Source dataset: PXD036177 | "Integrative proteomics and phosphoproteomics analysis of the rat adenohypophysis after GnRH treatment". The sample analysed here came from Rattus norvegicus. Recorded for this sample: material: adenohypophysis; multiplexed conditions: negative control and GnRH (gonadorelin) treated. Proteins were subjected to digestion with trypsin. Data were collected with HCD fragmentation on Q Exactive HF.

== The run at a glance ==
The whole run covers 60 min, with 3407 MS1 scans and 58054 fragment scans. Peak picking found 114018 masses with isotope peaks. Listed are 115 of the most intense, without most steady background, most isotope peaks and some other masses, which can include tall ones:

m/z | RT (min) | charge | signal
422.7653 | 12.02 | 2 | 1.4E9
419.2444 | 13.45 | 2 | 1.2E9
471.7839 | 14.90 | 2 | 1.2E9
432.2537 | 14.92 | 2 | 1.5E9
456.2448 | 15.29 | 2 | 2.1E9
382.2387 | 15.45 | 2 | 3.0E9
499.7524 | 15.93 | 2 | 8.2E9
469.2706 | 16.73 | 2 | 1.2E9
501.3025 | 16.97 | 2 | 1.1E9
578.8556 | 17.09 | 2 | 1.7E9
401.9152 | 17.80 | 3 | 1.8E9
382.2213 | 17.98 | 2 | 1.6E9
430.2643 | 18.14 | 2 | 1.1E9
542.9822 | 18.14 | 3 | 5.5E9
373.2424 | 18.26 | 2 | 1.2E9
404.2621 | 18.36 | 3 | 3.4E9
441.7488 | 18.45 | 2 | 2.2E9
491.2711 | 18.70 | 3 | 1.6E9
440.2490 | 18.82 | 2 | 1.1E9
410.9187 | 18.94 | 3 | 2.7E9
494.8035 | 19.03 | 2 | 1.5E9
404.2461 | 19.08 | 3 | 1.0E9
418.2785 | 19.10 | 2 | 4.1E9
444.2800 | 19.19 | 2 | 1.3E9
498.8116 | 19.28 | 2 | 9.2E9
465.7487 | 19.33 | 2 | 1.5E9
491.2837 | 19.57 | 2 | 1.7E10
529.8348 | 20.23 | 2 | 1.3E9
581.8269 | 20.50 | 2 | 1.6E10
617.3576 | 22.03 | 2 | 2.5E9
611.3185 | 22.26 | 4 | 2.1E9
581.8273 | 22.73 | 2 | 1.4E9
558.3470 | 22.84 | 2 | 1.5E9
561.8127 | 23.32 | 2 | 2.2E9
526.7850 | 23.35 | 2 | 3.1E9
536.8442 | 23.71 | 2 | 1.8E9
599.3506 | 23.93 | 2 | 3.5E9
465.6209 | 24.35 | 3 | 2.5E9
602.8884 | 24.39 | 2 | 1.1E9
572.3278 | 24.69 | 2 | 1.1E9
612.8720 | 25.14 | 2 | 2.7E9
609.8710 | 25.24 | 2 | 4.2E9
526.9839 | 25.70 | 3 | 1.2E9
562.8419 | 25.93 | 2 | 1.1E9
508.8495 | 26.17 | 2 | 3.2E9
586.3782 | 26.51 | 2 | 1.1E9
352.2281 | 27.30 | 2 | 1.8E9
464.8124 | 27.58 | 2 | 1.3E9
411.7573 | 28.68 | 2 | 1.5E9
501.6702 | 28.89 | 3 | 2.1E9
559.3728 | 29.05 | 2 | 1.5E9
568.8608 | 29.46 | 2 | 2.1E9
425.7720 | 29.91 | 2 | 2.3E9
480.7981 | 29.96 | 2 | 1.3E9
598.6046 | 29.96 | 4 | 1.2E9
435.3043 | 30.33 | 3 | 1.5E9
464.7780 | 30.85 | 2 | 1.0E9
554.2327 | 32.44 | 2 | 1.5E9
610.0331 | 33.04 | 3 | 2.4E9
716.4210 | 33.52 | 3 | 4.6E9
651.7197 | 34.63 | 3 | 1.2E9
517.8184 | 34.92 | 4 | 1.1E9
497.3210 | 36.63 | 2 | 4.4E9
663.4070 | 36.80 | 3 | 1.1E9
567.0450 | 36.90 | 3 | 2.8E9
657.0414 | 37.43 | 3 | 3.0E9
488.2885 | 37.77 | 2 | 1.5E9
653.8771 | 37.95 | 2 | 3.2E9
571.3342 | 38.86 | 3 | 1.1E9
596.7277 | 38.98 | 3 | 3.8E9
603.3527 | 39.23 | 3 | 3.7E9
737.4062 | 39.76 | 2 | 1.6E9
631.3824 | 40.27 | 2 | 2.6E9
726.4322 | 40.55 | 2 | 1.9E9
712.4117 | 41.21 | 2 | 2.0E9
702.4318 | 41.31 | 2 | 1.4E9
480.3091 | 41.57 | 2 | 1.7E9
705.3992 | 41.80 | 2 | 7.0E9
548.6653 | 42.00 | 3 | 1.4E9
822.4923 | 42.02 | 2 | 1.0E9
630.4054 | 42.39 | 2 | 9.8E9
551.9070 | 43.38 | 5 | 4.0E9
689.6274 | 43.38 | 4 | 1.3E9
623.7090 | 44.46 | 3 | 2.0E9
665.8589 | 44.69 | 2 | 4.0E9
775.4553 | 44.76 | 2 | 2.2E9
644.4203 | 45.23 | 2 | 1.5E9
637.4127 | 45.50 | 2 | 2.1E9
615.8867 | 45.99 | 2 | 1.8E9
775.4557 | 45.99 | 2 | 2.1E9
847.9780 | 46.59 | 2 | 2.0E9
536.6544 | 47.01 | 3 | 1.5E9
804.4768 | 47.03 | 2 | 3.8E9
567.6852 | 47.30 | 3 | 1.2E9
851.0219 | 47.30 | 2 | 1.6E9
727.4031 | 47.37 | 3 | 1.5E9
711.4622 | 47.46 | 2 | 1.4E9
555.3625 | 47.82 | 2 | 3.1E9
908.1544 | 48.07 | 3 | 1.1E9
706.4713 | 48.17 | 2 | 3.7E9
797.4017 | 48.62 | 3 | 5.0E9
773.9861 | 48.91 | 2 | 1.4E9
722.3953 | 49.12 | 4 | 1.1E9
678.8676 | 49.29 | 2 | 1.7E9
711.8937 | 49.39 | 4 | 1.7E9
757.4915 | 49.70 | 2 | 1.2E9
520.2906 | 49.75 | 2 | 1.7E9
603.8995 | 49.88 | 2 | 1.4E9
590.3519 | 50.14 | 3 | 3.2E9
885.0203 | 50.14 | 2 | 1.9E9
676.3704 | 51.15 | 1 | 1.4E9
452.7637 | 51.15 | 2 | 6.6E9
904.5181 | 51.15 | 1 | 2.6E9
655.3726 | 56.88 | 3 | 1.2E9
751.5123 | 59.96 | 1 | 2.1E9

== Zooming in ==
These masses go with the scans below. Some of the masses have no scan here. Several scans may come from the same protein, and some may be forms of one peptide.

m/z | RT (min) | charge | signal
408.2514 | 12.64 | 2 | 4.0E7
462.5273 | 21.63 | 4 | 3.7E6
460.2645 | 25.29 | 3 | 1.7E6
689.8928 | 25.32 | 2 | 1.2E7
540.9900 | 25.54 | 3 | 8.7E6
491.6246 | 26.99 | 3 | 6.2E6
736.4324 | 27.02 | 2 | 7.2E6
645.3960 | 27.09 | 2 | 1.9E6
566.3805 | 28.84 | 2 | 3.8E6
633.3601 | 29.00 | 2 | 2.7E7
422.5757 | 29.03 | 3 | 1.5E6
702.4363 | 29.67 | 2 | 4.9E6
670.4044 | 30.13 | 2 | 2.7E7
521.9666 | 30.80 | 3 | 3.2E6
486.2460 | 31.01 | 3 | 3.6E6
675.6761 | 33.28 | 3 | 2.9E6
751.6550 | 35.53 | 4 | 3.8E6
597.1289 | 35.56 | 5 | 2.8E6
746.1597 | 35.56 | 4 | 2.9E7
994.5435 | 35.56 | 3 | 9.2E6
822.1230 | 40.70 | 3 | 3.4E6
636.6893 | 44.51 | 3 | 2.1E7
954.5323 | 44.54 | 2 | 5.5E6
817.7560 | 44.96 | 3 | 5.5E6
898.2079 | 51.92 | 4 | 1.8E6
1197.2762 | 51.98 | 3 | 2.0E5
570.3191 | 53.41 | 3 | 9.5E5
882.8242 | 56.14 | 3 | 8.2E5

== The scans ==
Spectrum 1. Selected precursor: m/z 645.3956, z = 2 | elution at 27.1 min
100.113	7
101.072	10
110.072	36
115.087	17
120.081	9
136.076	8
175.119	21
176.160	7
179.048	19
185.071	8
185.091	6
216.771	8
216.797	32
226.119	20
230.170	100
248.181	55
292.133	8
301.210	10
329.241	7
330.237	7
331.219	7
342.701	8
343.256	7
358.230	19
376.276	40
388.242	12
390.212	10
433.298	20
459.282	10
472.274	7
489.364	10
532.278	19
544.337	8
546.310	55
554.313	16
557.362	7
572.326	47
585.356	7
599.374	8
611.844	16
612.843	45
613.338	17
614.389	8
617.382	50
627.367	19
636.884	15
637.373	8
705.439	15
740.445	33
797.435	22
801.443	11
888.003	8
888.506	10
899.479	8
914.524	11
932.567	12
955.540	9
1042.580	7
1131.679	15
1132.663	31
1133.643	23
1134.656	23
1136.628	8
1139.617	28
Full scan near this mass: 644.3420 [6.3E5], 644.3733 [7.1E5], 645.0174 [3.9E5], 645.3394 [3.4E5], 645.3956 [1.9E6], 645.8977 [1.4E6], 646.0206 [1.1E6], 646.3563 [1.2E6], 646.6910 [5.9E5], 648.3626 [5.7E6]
Labelled peaks: Imm-Q = 101.07; whole tag = 230.17; a1 = 330.24; b1 = 358.23; y1 = 376.28; b2 = 472.27; y2 = 489.36; a3 = 557.36; b3 = 585.36; precursor-17^2+ = 636.88; y4 = 705.44; b5 = 801.44; b6 = 914.52; y6 = 932.57
Peptide call: (+229.16)-QNISEIK(+229.16) - possible
From: Vacuolar protein sorting 13 homolog A (Vps13a, A0A8I6A4A2), if the peptide is right

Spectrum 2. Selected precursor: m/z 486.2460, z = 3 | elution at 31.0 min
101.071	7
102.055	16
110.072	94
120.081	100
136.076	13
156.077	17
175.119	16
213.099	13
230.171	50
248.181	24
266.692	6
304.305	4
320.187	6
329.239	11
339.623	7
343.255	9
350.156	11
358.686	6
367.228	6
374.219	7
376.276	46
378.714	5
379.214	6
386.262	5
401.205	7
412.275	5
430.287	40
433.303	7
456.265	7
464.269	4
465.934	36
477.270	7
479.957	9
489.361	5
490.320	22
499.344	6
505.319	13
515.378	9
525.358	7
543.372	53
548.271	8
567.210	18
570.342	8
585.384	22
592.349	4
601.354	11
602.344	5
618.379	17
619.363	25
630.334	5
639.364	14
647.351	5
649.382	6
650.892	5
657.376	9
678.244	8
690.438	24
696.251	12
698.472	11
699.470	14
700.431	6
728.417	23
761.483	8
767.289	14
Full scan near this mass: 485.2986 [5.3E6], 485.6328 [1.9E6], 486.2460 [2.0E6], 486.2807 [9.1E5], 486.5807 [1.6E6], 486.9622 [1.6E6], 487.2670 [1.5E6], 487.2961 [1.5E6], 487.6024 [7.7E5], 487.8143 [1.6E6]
Labelled peaks: Imm-E = 102.06; Imm-H = 110.07; Imm-F = 120.08; y1 = 156.08; y2 = 213.10; whole tag = 230.17; b1 = 329.24; y6-18^2+ = 339.62; y3 = 350.16; b2-18 = 412.28; b2 = 430.29; a3 = 515.38; b3-18 = 525.36; b3 = 543.37; y5 = 567.21; y6-18 = 678.24; b4 = 690.44; y6 = 696.25; b5 = 761.48; y7 = 767.29
Peptide call: (+229.16)-VTIFAEGC(+57.02)HGH - confident
From: Electron transfer flavoprotein-ubiquinone oxidoreductase, mitochondrial (Etfdh, Q6UPE1)

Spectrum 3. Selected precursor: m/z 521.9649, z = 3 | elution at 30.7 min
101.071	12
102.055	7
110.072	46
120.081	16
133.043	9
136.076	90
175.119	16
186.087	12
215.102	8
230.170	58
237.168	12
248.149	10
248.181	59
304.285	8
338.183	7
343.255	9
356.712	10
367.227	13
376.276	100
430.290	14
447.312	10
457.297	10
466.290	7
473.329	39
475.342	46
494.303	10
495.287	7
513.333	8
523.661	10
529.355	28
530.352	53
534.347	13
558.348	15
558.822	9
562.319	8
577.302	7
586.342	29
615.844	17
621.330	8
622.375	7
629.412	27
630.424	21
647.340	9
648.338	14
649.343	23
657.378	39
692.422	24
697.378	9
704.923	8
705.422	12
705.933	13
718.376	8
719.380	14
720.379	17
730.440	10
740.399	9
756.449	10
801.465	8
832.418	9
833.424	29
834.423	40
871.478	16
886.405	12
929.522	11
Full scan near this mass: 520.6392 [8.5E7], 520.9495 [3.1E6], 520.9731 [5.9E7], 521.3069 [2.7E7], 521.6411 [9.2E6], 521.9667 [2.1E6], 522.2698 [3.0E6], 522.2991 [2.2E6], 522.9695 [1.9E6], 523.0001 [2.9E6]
Labelled peaks: Imm-Q = 101.07; Imm-E = 102.06; whole tag = 230.17; y1 = 376.28; b2 = 457.30; y2 = 475.34; a3 = 558.35; b3 = 586.34; y3 = 622.38; b4 = 657.38; b5 = 756.45; b6 = 871.48
Peptide call: (+229.16)-VQEAVDAM(+15.99)VK(+229.16) - confident
From: Protein FAM136A (Fam136a, B0BN94)

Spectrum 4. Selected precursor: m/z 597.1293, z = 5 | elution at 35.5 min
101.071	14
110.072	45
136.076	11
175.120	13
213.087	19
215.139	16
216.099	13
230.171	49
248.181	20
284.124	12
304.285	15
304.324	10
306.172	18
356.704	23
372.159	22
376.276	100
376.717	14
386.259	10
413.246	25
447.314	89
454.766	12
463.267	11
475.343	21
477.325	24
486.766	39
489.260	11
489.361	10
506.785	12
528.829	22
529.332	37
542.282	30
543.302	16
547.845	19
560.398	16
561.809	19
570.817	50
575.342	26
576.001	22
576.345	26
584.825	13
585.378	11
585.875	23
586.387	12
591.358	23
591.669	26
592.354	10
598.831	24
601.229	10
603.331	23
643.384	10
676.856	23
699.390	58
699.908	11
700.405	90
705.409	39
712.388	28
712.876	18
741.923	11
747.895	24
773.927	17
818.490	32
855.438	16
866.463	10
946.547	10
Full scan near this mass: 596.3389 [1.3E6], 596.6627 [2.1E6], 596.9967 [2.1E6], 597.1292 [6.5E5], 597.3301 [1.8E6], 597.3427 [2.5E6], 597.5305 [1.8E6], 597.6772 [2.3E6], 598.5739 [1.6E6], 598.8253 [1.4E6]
Labelled peaks: Imm-Q = 101.07; int(GAS) = 216.10; whole tag = 230.17; int(PDA) = 284.12; y1 = 376.28; y2 = 447.31; b6^2+ = 463.27; b7^2+ = 506.79; y3 = 560.40; b8-18^2+ = 561.81; b8^2+ = 570.82; b10^2+ = 676.86; b12^2+ = 747.90; y6 = 818.49; b14^2+ = 855.44; y8 = 946.55
Peptide call: (+229.16)-RPDVVESQPDAASQLNVGASGNLAK(+229.16) - probable
From: Methionine adenosyltransferase 2 subunit beta (Mat2b, Q5U2R0)

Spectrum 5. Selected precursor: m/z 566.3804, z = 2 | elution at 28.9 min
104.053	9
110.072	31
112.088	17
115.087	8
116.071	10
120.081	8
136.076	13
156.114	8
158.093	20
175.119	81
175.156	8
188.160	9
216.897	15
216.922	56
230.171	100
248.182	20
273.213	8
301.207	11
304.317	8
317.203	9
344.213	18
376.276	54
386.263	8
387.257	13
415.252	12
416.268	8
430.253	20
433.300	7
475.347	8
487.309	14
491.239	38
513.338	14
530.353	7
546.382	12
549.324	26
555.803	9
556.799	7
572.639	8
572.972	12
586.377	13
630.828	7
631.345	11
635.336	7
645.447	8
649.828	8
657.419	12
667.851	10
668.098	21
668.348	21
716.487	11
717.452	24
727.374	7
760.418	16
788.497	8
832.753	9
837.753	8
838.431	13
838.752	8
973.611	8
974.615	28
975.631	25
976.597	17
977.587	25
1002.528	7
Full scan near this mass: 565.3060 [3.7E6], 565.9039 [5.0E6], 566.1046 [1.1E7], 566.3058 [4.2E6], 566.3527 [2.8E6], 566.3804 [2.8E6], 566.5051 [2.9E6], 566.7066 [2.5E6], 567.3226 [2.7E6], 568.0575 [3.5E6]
Labelled peaks: whole tag = 230.17; b1 = 317.20; y1 = 376.28; b2 = 416.27; y2 = 475.35; b3 = 487.31; y3 = 546.38; b4 = 586.38; y4 = 645.45; b5 = 657.42; y5 = 716.49
Peptide call: (+229.16)-SVAVAVK(+229.16) - probable
From: Calmin (Clmn, A0A8I5ZQ75)

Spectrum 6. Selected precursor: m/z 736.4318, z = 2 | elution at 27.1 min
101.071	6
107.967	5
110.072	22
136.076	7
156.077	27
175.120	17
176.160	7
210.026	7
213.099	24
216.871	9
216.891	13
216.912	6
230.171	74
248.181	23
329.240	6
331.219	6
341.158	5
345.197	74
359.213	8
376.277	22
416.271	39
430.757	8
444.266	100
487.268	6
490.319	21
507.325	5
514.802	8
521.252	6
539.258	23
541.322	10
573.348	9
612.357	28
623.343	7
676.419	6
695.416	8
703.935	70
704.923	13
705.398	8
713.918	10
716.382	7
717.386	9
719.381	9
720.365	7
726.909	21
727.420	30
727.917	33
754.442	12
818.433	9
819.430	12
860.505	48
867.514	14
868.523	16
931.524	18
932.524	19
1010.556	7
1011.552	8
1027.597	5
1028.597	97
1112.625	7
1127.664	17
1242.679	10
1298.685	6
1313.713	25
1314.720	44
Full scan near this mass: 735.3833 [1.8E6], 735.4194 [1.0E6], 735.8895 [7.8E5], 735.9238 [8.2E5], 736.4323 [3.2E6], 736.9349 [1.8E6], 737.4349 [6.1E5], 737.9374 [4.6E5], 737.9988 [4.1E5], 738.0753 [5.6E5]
Labelled peaks: whole tag = 230.17; b1 = 345.20; y1 = 376.28; a2 = 416.27; y6^2+ = 430.76; b2 = 444.27; y2 = 490.32; y8^2+ = 514.80; b3 = 541.32; b4 = 612.36; y4 = 676.42; precursor-18^2+ = 727.42; precursor-17^2+ = 727.92; y6 = 860.51; y8 = 1028.60; y9 = 1127.66
Peptide call: (+229.16)-DVPAPSSVNK(+229.16) - confident
From: Vacuolar protein sorting 13 homolog A (Vps13a, A0A8I6A4A2)

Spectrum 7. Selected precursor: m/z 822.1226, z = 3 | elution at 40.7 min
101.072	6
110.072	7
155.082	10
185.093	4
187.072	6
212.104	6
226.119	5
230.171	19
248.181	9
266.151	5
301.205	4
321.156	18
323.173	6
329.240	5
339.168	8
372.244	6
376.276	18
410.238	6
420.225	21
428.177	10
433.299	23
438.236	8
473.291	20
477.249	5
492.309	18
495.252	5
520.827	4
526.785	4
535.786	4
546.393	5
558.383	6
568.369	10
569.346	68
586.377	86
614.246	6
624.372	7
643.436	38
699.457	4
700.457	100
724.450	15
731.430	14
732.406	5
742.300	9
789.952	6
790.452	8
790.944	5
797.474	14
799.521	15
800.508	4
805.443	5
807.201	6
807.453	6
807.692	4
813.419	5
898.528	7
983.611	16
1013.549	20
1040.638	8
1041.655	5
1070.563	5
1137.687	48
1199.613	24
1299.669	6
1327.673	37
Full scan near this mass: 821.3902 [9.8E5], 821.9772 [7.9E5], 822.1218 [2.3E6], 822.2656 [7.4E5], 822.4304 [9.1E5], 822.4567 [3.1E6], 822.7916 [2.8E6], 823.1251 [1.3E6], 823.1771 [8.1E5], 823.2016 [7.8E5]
Labelled peaks: Imm-Q = 101.07; int(PG) = 155.08; int(PS) = 185.09; int(GE) = 187.07; int(PN) = 212.10; int(QP) = 226.12; whole tag = 230.17; b1 = 301.21; int(PGPS) = 339.17; b2 = 372.24; y1 = 376.28; int(PNTD) = 428.18; y2 = 433.30; int(PGPSV) = 438.24; b3 = 473.29; y8^2+ = 492.31; a4 = 558.38; b4-18 = 568.37; y10^2+ = 569.35; b4 = 586.38; int(PNTDGE) = 614.25; y11-18^2+ = 624.37; y4 = 643.44; y5 = 700.46; b6 = 797.47; y6 = 799.52; b7 = 898.53; y8 = 983.61; b8 = 1013.55; y9 = 1040.64; b9 = 1070.56; y10 = 1137.69; b10 = 1199.61; a11 = 1299.67; b11 = 1327.67
Peptide call: (+229.16)-AATLPNTDGEQPGPSVGPLGK(+229.16) - confident
From: Nitric oxide synthase-interacting protein (Nosip_predicted, A6JAW5)

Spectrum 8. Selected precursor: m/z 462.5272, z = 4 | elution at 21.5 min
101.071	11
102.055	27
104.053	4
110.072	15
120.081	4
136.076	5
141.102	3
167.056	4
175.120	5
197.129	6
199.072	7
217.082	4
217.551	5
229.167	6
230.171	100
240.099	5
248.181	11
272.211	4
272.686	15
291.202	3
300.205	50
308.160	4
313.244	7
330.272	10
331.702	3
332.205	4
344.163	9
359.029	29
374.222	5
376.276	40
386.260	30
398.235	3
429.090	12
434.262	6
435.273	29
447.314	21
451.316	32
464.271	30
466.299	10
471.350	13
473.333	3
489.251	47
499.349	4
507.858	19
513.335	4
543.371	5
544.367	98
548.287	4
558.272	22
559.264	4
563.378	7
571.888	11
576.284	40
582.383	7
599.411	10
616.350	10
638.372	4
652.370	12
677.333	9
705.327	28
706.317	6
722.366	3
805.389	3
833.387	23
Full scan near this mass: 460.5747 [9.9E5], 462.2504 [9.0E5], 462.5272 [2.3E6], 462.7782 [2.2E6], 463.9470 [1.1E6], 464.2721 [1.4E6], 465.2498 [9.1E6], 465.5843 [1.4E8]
Labelled peaks: Imm-Q = 101.07; Imm-E = 102.06; int(SE-18) = 199.07; int(SE) = 217.08; whole tag = 230.17; y3^2+ = 272.69; b2 = 374.22; y1 = 376.28; y2 = 447.31; y4^2+ = 451.32; int(LK(+229.16)) = 471.35; b3 = 489.25; y5-17^2+ = 499.35; y5^2+ = 507.86; y3 = 544.37; a4 = 548.29; b4-18 = 558.27; y6-17^2+ = 563.38; y6^2+ = 571.89; b4 = 576.28; int(QLK(+229.16)) = 599.41; b8^2+ = 652.37; a5 = 677.33; b5 = 705.33; a6 = 805.39; b6 = 833.39
Peptide call: (+229.16)-GSDSEQLK(+229.16)PAK(+229.16) - confident
From: Electron transfer flavoprotein-ubiquinone oxidoreductase, mitochondrial (Etfdh, Q6UPE1)

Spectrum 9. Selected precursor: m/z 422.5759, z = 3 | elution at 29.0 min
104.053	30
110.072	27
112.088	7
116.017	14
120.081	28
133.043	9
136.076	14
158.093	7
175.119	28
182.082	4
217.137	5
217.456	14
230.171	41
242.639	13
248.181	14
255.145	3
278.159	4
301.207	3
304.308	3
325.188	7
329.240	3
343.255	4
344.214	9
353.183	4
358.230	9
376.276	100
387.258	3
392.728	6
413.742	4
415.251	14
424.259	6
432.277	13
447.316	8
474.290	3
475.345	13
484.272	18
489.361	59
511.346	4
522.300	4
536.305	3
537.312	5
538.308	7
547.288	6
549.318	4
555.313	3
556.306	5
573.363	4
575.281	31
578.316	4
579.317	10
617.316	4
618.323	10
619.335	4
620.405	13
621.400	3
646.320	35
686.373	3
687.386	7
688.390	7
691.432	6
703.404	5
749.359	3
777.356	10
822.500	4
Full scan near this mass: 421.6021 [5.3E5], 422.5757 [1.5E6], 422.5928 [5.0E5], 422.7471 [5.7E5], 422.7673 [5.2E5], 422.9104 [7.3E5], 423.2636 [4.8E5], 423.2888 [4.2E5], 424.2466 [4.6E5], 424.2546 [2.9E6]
Labelled peaks: Imm-M = 104.05; Imm-C(cam) = 133.04; whole tag = 230.17; b1 = 344.21; y1 = 376.28; a2 = 387.26; b2 = 415.25; y2 = 489.36; a3 = 547.29; b3 = 575.28; a4 = 618.32; y3 = 620.41; b4 = 646.32; y4 = 691.43; b5 = 777.36
Peptide call: (+229.16)-NAC(+57.02)AMLK(+229.16) - confident
From: GDP-fucose protein O-fucosyltransferase 1 (Pofut1, Q6EV70)

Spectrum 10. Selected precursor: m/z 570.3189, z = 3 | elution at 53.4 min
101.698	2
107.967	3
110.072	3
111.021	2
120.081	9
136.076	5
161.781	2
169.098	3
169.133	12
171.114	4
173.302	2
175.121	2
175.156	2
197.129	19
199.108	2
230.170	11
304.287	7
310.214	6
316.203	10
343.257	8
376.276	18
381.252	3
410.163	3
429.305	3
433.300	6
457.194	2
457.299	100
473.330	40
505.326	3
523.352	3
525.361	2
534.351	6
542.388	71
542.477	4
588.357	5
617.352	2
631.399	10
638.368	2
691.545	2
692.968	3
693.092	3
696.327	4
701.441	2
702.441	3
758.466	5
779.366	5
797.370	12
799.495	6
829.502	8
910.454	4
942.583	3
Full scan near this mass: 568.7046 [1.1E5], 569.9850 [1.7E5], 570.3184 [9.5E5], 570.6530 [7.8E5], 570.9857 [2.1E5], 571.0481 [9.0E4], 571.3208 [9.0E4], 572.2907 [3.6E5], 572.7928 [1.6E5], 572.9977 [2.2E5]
Labelled peaks: none
Peptide call: unassigned

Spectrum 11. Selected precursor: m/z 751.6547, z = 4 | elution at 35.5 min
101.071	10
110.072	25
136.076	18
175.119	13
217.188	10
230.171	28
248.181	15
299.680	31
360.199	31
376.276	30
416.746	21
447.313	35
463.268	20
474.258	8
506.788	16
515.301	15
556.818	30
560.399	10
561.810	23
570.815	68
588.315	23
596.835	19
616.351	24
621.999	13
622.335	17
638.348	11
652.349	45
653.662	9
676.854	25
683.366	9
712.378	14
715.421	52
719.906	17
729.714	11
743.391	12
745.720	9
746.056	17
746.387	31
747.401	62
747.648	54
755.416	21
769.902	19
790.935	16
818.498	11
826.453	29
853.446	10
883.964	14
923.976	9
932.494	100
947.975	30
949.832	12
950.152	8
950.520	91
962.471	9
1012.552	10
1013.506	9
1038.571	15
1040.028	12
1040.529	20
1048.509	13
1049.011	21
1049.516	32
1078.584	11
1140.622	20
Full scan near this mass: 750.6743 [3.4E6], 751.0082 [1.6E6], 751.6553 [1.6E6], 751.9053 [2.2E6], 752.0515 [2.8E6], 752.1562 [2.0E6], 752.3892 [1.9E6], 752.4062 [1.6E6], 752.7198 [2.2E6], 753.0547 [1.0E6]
Labelled peaks: none
Peptide call: no peptide assigned

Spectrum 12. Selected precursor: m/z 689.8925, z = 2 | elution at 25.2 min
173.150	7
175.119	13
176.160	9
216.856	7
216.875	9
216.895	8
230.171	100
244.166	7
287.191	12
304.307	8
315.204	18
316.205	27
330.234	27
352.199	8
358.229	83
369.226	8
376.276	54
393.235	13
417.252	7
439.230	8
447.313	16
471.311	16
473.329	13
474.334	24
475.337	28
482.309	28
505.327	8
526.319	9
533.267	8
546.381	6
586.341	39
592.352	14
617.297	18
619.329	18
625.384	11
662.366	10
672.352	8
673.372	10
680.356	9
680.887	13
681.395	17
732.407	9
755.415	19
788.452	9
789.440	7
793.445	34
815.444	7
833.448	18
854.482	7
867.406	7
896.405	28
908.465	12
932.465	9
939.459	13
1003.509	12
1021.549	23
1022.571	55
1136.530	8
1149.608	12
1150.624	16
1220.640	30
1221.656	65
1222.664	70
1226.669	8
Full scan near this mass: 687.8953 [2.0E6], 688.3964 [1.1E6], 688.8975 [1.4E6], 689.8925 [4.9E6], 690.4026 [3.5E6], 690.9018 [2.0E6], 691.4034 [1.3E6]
Labelled peaks: whole tag = 230.17; a1 = 330.23; b1 = 358.23; y1 = 376.28; y2 = 447.31; b2 = 471.31; y3 = 546.38; b3 = 586.34; b4 = 673.37; precursor-18^2+ = 680.89; precursor-18^2+ isotope = 681.40; y5 = 793.45; y6 = 908.47; b6 = 932.47; b7 = 1003.51; y7 = 1021.55
Peptide call: (+229.16)-QLDSC(+57.02)VAK(+229.16) - confident
From: Protein FAM136A (Fam136a, B0BN94)
Likely also present: (+229.16)-GAPAVYSEK(+229.16) (2+, m/z 690.40): b4 = 526.32; y3 = 592.35; b5 = 625.38; y4 = 755.42; b6 = 788.45; y5 = 854.48; y7 = 1022.57

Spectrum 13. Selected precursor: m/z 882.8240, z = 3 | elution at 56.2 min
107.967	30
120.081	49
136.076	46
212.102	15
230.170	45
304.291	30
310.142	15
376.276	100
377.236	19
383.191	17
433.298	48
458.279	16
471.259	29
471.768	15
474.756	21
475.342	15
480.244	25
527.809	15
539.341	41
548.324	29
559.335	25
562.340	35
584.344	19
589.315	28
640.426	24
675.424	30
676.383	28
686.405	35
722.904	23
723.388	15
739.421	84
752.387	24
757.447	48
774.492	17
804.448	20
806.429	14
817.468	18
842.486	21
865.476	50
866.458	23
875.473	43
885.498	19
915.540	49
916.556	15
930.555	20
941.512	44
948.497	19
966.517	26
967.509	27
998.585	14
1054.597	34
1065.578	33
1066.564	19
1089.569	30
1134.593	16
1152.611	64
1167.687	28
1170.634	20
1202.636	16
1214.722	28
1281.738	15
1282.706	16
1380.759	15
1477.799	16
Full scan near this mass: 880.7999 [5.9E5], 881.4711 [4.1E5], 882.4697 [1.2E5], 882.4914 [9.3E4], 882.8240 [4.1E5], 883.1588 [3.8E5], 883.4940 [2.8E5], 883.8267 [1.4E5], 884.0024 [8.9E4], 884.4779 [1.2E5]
Labelled peaks: Imm-Y = 136.08; whole tag = 230.17; y1 = 376.28; int(GPLD) = 383.19; y2 = 433.30; y3 = 548.32; b3 = 559.34; y4 = 676.38; y5 = 804.45; y6 = 875.47; b7 = 941.51; y15^2+ = 967.51; b8 = 1054.60; y8 = 1089.57; b9 = 1167.69; y9 = 1202.64; b10 = 1281.74
Peptide call: (+229.16)-SLEGPLDLINYIDVAQQDGK(+229.16) - confident
From: Integrin beta-1-binding protein 1 (Itgb1bp1, A0A8I6GLU4)

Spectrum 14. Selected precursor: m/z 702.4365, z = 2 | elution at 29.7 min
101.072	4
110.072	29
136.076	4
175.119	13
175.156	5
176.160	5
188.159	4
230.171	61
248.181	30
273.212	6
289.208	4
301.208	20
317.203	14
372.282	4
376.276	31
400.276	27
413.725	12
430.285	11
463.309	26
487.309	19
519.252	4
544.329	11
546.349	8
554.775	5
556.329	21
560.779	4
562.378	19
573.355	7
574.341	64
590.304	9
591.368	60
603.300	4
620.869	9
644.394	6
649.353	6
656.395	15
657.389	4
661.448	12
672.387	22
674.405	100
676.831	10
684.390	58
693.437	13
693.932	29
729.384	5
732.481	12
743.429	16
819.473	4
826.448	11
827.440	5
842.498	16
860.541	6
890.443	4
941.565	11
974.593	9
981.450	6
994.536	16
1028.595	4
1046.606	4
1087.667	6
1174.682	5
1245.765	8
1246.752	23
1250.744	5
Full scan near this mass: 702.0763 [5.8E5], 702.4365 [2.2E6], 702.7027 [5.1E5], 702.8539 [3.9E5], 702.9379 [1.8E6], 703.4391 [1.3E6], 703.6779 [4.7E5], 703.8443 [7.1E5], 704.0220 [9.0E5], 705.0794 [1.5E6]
Labelled peaks: Imm-Q = 101.07; whole tag = 230.17; a1 = 289.21; b1 = 317.20; y1 = 376.28; b2 = 430.29; y2 = 463.31; b3 = 544.33; y3 = 562.38; a4 = 644.39; y4 = 661.45; b4 = 672.39; precursor-18^2+ = 693.44; precursor-17^2+ = 693.93; y5 = 732.48; b5 = 743.43; b6 = 842.50; y6 = 860.54; b7 = 941.57; y7 = 974.59; b8 = 1028.60; y8 = 1087.67
Peptide call: (+229.16)-SLNQAVVSK(+229.16) - confident
From: COP9 signalosome complex subunit 2 (Cops2, P61203)

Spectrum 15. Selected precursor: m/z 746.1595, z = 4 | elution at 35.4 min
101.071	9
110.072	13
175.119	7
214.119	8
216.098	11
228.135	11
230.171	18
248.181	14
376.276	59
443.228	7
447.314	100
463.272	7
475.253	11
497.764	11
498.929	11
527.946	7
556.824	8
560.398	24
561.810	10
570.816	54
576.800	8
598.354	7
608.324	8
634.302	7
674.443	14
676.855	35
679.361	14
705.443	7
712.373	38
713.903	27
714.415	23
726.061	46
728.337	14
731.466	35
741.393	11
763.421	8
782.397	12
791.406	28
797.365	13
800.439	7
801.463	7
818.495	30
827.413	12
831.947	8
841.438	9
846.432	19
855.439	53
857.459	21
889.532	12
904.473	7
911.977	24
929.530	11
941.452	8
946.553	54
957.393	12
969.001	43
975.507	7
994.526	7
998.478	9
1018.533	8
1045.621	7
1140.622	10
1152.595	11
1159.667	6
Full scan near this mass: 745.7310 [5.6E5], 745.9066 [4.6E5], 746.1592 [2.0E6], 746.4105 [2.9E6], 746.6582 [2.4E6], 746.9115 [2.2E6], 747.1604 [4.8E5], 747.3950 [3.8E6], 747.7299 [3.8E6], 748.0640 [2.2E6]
Same neutral mass as scan 4, in a different charge state and at about the same time. The peaks in common include that scan's b8^2+, b10^2+, b14^2+, y1, y2, y3, y6 and y8.
Labelled peaks: Imm-Q = 101.07; int(NV) = 214.12; int(SQ) = 216.10; int(LN) = 228.14; whole tag = 230.17; y1 = 376.28; int(SQLN) = 443.23; y2 = 447.31; b6^2+ = 463.27; y3 = 560.40; b8-18^2+ = 561.81; b8^2+ = 570.82; b3 = 598.35; y4 = 674.44; b10^2+ = 676.86; b11^2+ = 712.37; y5 = 731.47; b13-18^2+ = 782.40; b13^2+ = 791.41; y6-17 = 801.46; y6 = 818.50; b14-18^2+ = 846.43; b14^2+ = 855.44; y7 = 889.53; b15^2+ = 911.98; y8-17 = 929.53; y8 = 946.55; b16^2+ = 969.00; b17^2+ = 1018.53; y9 = 1045.62; b8 = 1140.62; y10 = 1159.67
Peptide call: (+229.16)-RPDVVESQPDAASQLNVGASGNLAK(+229.16) - confident
From: Methionine adenosyltransferase 2 subunit beta (Mat2b, Q5U2R0)

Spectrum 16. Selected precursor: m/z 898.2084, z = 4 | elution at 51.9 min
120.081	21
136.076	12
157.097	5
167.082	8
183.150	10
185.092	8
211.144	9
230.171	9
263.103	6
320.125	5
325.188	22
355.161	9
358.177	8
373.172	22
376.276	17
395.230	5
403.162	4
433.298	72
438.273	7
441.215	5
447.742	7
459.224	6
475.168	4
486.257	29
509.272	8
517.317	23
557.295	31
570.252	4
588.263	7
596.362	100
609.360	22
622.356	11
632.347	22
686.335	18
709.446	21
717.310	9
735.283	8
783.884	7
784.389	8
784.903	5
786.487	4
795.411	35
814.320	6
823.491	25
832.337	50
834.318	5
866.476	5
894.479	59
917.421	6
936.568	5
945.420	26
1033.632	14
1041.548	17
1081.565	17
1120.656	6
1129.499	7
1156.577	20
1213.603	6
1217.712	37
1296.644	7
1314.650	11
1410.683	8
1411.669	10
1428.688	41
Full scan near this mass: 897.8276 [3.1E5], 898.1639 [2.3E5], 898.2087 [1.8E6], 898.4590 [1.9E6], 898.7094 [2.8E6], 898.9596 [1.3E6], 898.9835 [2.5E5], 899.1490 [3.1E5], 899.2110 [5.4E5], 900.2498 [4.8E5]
Labelled peaks: Imm-F = 120.08; Imm-Y = 136.08; int(PS-28) = 157.10; int(PS-18) = 167.08; int(IP-28) = 183.15; int(PS) = 185.09; int(IP) = 211.14; whole tag = 230.17; int(FD) = 263.10; int(FDG) = 320.13; int(PLN) = 325.19; int(PPY) = 358.18; y1 = 376.28; int(IPSP) = 395.23; y2 = 433.30; int(PLNL) = 438.27; int(PPYT) = 459.22; int(TEED) = 475.17; int(PSPLN) = 509.27; b3 = 517.32; y3 = 596.36; y9^2+ = 609.36; int(PSPLNL) = 622.36; b4 = 632.35; y4 = 709.45; int(PPYTEE) = 717.31; int(PYTEED) = 735.28; b5 = 795.41; y5 = 823.49; b6 = 894.48; y6 = 936.57; y7 = 1033.63; b7 = 1041.55; y17^2+ = 1081.57; y8 = 1120.66; b8 = 1156.58; b9 = 1213.60; y9 = 1217.71; b10-18 = 1296.64; b10 = 1314.65; b11-18 = 1410.68; b11-17 = 1411.67; b11 = 1428.69
Peptide call: (+229.16)-ISSDYVFDGTNPPYTEEDIPSPLNLYGK(+229.16) - confident
From: Methionine adenosyltransferase 2 subunit beta (Mat2b, Q5U2R0)

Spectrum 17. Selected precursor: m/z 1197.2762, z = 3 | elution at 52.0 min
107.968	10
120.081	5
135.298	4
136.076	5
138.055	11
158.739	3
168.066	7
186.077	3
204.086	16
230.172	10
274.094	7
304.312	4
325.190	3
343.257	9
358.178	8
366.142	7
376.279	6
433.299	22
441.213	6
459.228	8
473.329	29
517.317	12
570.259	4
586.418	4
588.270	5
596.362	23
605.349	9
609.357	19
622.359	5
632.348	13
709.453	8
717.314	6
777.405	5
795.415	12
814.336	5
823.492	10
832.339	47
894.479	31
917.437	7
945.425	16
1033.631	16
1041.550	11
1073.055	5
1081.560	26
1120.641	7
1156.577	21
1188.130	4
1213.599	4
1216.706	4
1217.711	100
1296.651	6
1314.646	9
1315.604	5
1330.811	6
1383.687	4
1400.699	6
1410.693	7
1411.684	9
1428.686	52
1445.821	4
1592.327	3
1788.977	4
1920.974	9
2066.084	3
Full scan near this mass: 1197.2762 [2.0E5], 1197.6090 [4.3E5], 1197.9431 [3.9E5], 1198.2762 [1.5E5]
The same neutral mass as scan 16, in a different charge state and at about the same time. Recurring here: scan 16's y3, y4, y5, y7, y8, y9, y9^2+ and y17^2+.
Labelled peaks: Imm-F = 120.08; Imm-Y = 136.08; whole tag = 230.17; int(PLN) = 325.19; b1 = 343.26; int(PPY) = 358.18; y1 = 376.28; y2 = 433.30; int(PPYT) = 459.23; b3 = 517.32; int(PPYTE) = 588.27; y3 = 596.36; y9^2+ = 609.36; int(PSPLNL) = 622.36; b4 = 632.35; y4 = 709.45; int(PPYTEE) = 717.31; b5-18 = 777.41; b5 = 795.42; y5 = 823.49; b6 = 894.48; y7 = 1033.63; b7 = 1041.55; y17-17^2+ = 1073.06; y17^2+ = 1081.56; y8 = 1120.64; b8 = 1156.58; b9 = 1213.60; y9 = 1217.71; b10-18 = 1296.65; b10 = 1314.65; y10 = 1330.81; a11 = 1400.70; b11-18 = 1410.69; b11-17 = 1411.68; b11 = 1428.69; y11 = 1445.82
Peptide call: (+229.16)-ISSDYVFDGTNPPYTEEDIPSPLNLYGK(+229.16) - confident
From: Methionine adenosyltransferase 2 subunit beta (Mat2b, Q5U2R0)

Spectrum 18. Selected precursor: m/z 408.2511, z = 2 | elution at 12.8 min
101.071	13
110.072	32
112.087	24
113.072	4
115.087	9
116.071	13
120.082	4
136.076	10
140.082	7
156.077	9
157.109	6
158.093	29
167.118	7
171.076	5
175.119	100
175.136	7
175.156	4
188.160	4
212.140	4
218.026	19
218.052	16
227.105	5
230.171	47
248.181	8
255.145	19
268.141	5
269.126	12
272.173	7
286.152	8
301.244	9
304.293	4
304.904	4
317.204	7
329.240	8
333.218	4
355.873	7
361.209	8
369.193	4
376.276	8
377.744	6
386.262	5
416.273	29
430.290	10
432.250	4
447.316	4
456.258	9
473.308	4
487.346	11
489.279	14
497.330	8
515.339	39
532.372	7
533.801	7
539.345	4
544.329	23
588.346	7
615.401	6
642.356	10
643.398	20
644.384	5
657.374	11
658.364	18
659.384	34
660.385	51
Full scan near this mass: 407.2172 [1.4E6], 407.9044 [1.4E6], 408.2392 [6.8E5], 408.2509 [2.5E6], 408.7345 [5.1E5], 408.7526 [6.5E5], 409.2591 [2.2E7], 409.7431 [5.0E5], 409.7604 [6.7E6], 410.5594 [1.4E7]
Labelled peaks: none
Peptide call: not identified

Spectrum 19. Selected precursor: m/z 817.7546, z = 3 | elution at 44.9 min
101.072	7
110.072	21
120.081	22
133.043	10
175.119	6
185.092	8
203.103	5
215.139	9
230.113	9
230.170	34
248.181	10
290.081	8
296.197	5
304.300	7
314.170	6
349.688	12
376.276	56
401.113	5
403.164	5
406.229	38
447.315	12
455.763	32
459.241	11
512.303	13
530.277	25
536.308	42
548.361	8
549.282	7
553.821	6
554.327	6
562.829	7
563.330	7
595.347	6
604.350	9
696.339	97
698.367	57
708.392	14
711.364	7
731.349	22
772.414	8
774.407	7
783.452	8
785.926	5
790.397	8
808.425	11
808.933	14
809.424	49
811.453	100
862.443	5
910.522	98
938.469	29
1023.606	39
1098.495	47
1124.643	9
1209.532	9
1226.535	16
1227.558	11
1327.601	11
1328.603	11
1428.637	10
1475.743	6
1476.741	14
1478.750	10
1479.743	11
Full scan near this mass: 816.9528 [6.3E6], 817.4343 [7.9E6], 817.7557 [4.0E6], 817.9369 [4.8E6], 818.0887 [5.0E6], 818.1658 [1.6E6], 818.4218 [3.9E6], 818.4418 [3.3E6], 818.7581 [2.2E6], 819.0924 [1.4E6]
Labelled peaks: Imm-Q = 101.07; Imm-C(cam) = 133.04; int(TT-18) = 185.09; int(TT) = 203.10; int(IT) = 215.14; int(TQ) = 230.11; whole tag = 230.17; int(C(+57.02)E) = 290.08; y1 = 376.28; int(C(+57.02)EI) = 403.16; b2 = 459.24; b3 = 530.28; y2 = 536.31; y3 = 696.34; b5 = 698.37; a6 = 783.45; y4 = 809.42; b6 = 811.45; b7 = 910.52; y5 = 938.47; b8 = 1023.61; y6 = 1098.50; b9 = 1124.64; y7-17 = 1209.53; y8 = 1327.60; y8 isotope = 1328.60
Peptide call: (+229.16)-NDAPALVITTQC(+57.02)EIC(+57.02)C(+57.02)K(+229.16) - confident
From: Vacuolar protein sorting 13 homolog A (Vps13a, A0A8I6A4A2)

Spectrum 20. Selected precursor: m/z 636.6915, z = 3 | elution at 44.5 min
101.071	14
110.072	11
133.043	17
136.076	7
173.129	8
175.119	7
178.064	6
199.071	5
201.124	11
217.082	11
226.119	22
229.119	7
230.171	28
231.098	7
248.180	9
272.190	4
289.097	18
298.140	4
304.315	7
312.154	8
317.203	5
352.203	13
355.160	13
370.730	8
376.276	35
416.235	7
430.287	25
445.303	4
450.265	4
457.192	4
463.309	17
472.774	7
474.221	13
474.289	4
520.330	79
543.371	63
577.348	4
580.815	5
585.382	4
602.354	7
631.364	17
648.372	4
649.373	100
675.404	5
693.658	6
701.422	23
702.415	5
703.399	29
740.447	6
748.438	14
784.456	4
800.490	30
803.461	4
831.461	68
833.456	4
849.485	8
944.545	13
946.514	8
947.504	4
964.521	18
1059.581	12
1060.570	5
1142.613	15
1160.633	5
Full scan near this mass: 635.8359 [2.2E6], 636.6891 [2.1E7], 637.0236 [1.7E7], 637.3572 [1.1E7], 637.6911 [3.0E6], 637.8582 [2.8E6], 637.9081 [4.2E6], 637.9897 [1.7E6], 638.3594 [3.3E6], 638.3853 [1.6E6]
Labelled peaks: Imm-Q = 101.07; Imm-C(cam) = 133.04; int(TV-28) = 173.13; int(DT-18) = 199.07; int(TV) = 201.12; int(DT) = 217.08; int(ID) = 229.12; whole tag = 230.17; int(C(+57.02)Q) = 289.10; b1 = 317.20; y1 = 376.28; b2 = 430.29; y2-18 = 445.30; y2 = 463.31; y3 = 520.33; b3 = 543.37; y4-18 = 631.36; y4 = 649.37; a4 = 675.40; b4 = 703.40; y5 = 748.44; a5 = 803.46; b5 = 831.46; y6 = 849.49; b6 = 944.55; y7-18 = 946.51; y7 = 964.52; b7 = 1059.58; y8-17 = 1060.57; b8-18 = 1142.61
Peptide call: (+229.16)-SIIC(+57.02)QIDTVEGSK(+229.16) - confident
From: Vacuolar protein sorting 13 homolog A (Vps13a, A0A8I6A4A2)

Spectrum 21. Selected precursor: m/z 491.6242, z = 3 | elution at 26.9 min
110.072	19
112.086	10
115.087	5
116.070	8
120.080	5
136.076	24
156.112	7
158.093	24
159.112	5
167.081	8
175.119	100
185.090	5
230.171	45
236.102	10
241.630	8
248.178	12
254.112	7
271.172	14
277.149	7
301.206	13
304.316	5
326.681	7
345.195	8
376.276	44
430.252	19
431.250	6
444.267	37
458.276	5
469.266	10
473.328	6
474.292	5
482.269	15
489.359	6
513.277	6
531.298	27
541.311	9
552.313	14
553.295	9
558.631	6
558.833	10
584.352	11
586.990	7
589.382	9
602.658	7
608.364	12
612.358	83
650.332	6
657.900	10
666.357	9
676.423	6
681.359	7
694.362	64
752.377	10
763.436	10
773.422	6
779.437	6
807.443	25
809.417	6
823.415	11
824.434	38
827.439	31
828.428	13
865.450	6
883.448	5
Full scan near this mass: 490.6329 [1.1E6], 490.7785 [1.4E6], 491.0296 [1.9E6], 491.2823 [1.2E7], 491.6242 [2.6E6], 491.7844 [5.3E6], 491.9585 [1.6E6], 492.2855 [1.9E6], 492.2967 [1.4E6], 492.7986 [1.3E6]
Labelled peaks: whole tag = 230.17; b1 = 345.20; y1 = 376.28; b2 = 444.27; b3 = 541.31; y3 = 589.38; b4 = 612.36; y4 = 676.42; y5 = 763.44; b7-18 = 865.45
Peptide call: (+229.16)-DVPAPSSVNK(+229.16) at M+1 - confident
From: Vacuolar protein sorting 13 homolog A (Vps13a, A0A8I6A4A2)

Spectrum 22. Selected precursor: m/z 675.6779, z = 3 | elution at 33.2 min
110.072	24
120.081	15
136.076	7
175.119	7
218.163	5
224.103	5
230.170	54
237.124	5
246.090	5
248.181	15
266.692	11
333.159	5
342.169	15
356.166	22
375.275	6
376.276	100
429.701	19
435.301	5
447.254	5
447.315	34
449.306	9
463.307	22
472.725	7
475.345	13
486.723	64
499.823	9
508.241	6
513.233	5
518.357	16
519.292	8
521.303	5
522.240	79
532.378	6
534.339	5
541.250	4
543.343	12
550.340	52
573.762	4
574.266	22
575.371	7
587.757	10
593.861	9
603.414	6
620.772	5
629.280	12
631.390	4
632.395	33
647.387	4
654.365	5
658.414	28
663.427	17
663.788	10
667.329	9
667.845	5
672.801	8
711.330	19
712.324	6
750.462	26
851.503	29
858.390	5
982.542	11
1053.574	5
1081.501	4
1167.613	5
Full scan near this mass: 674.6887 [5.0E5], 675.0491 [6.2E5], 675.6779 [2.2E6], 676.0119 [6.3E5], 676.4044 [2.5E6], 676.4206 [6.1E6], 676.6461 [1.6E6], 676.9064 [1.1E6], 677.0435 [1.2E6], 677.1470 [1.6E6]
Labelled peaks: Imm-H = 110.07; Imm-F = 120.08; whole tag = 230.17; b4^2+ = 356.17; y1 = 376.28; b5^2+ = 429.70; y2 = 463.31; b6^2+ = 486.72; b7-18^2+ = 513.23; b7^2+ = 522.24; y3 = 550.34; b3 = 574.27; b8^2+ = 587.76; b9-18^2+ = 629.28; y4 = 663.43; b10-18^2+ = 672.80; b4 = 711.33; y5 = 750.46; y6 = 851.50; b5 = 858.39; y7 = 982.54; y8 = 1053.57; y9 = 1167.61
Peptide call: (+229.16)-DNDHFNAMTSLSSK(+229.16) - confident
From: Vacuolar protein sorting 13 homolog A (Vps13a, A0A8I6A4A2)

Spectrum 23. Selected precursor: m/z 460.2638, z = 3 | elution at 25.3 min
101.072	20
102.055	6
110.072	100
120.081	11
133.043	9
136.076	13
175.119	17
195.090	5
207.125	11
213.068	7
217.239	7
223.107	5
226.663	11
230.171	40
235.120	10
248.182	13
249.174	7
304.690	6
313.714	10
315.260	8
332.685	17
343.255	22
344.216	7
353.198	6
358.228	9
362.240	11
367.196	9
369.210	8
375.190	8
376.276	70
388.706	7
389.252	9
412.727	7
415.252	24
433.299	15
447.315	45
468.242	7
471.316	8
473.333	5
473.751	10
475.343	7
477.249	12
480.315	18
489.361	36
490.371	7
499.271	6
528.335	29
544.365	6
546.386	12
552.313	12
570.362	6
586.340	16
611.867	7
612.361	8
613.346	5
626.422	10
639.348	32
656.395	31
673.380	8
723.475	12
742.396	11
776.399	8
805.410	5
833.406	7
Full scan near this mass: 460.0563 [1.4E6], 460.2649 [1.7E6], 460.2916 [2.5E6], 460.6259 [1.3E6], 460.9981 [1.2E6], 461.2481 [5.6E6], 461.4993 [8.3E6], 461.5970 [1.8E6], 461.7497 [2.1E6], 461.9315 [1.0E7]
Same neutral mass as scan 12, in a different charge state and at about the same time. The peaks in common include that scan's b1, b2, b3, b4, y1, y2 and y3.
Labelled peaks: Imm-Q = 101.07; Imm-C(cam) = 133.04; whole tag = 230.17; b1 = 358.23; y1 = 376.28; y5-17^2+ = 388.71; y2 = 447.32; b2 = 471.32; y3 = 546.39; b3 = 586.34; b4 = 673.38; a5 = 805.41; b5 = 833.41
Peptide call: (+229.16)-QLDSC(+57.02)VAK(+229.16) - confident
From: Protein FAM136A (Fam136a, B0BN94)
Likely also present: (+229.16)-NALQPHLK(+229.16) (3+, m/z 460.29): b2 = 415.25; y2 = 489.36; b3 = 528.34; y3 = 626.42; b4 = 656.40; y4 = 723.48

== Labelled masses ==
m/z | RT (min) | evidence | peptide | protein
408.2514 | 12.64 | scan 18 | not assigned | -
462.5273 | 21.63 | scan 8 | (+229.16)-GSDSEQLK(+229.16)PAK(+229.16) | Etfdh
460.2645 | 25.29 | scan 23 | (+229.16)-QLDSC(+57.02)VAK(+229.16) | Fam136a
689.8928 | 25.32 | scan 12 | (+229.16)-QLDSC(+57.02)VAK(+229.16) | Fam136a
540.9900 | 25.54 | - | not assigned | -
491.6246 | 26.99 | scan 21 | (+229.16)-DVPAPSSVNK(+229.16) at M+1 | Vps13a
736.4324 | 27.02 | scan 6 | (+229.16)-DVPAPSSVNK(+229.16) | Vps13a
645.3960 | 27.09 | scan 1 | (+229.16)-QNISEIK(+229.16) (uncertain) | Vps13a, if the peptide is right
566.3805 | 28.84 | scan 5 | (+229.16)-SVAVAVK(+229.16) | Clmn
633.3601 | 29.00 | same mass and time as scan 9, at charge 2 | (+229.16)-NAC(+57.02)AMLK(+229.16) | Pofut1
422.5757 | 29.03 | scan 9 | (+229.16)-NAC(+57.02)AMLK(+229.16) | Pofut1
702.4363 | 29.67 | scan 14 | (+229.16)-SLNQAVVSK(+229.16) | Cops2
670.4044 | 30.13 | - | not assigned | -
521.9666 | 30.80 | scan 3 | (+229.16)-VQEAVDAM(+15.99)VK(+229.16) | Fam136a
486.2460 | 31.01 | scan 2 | (+229.16)-VTIFAEGC(+57.02)HGH | Etfdh
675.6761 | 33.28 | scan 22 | (+229.16)-DNDHFNAMTSLSSK(+229.16) | Vps13a
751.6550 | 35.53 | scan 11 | not assigned | -
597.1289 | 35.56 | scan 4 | (+229.16)-RPDVVESQPDAASQLNVGASGNLAK(+229.16) | Mat2b
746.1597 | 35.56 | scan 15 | (+229.16)-RPDVVESQPDAASQLNVGASGNLAK(+229.16) | Mat2b
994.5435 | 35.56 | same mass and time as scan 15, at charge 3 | (+229.16)-RPDVVESQPDAASQLNVGASGNLAK(+229.16) | Mat2b
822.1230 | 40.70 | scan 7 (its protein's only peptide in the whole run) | (+229.16)-AATLPNTDGEQPGPSVGPLGK(+229.16) | Nitric oxide synthase-interacting protein (A6JAW5) (rests on one peptide)
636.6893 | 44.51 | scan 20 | (+229.16)-SIIC(+57.02)QIDTVEGSK(+229.16) | Vps13a
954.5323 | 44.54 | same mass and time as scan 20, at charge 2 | (+229.16)-SIIC(+57.02)QIDTVEGSK(+229.16) | Vps13a
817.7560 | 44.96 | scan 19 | (+229.16)-NDAPALVITTQC(+57.02)EIC(+57.02)C(+57.02)K(+229.16) | Vps13a
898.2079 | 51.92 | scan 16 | (+229.16)-ISSDYVFDGTNPPYTEEDIPSPLNLYGK(+229.16) | Mat2b
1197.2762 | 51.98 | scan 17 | (+229.16)-ISSDYVFDGTNPPYTEEDIPSPLNLYGK(+229.16) | Mat2b
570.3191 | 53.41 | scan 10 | not assigned | -
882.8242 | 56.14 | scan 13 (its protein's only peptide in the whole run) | (+229.16)-SLEGPLDLINYIDVAQQDGK(+229.16) | Itgb1bp1 (rests on one peptide)

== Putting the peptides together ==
- Scans 2 and 8: 2 peptides of Electron transfer flavoprotein-ubiquinone oxidoreductase, mitochondrial (Etfdh, Q6UPE1). These scans cover residues 240-250 and 489-499 of its 616 residues.
- Scans 3, 12 and 23: 2 peptides of Protein FAM136A (Fam136a, B0BN94). These scans cover residues 9-18 and 106-113 of its 138 residues.
- Scans 4, 15, 16 and 17: 2 peptides of Methionine adenosyltransferase 2 subunit beta (Mat2b, Q5U2R0). These scans cover residues 98-122 and 134-161 of its 334 residues.
- Scans 6, 19, 20, 21 and 22: 4 peptides of Vacuolar protein sorting 13 homolog A (Vps13a, A0A8I6A4A2). These scans cover residues 1340-1349, 1565-1581, 1917-1930 and 1969-1981 of its 3167 residues. Scan 1 may belong here too.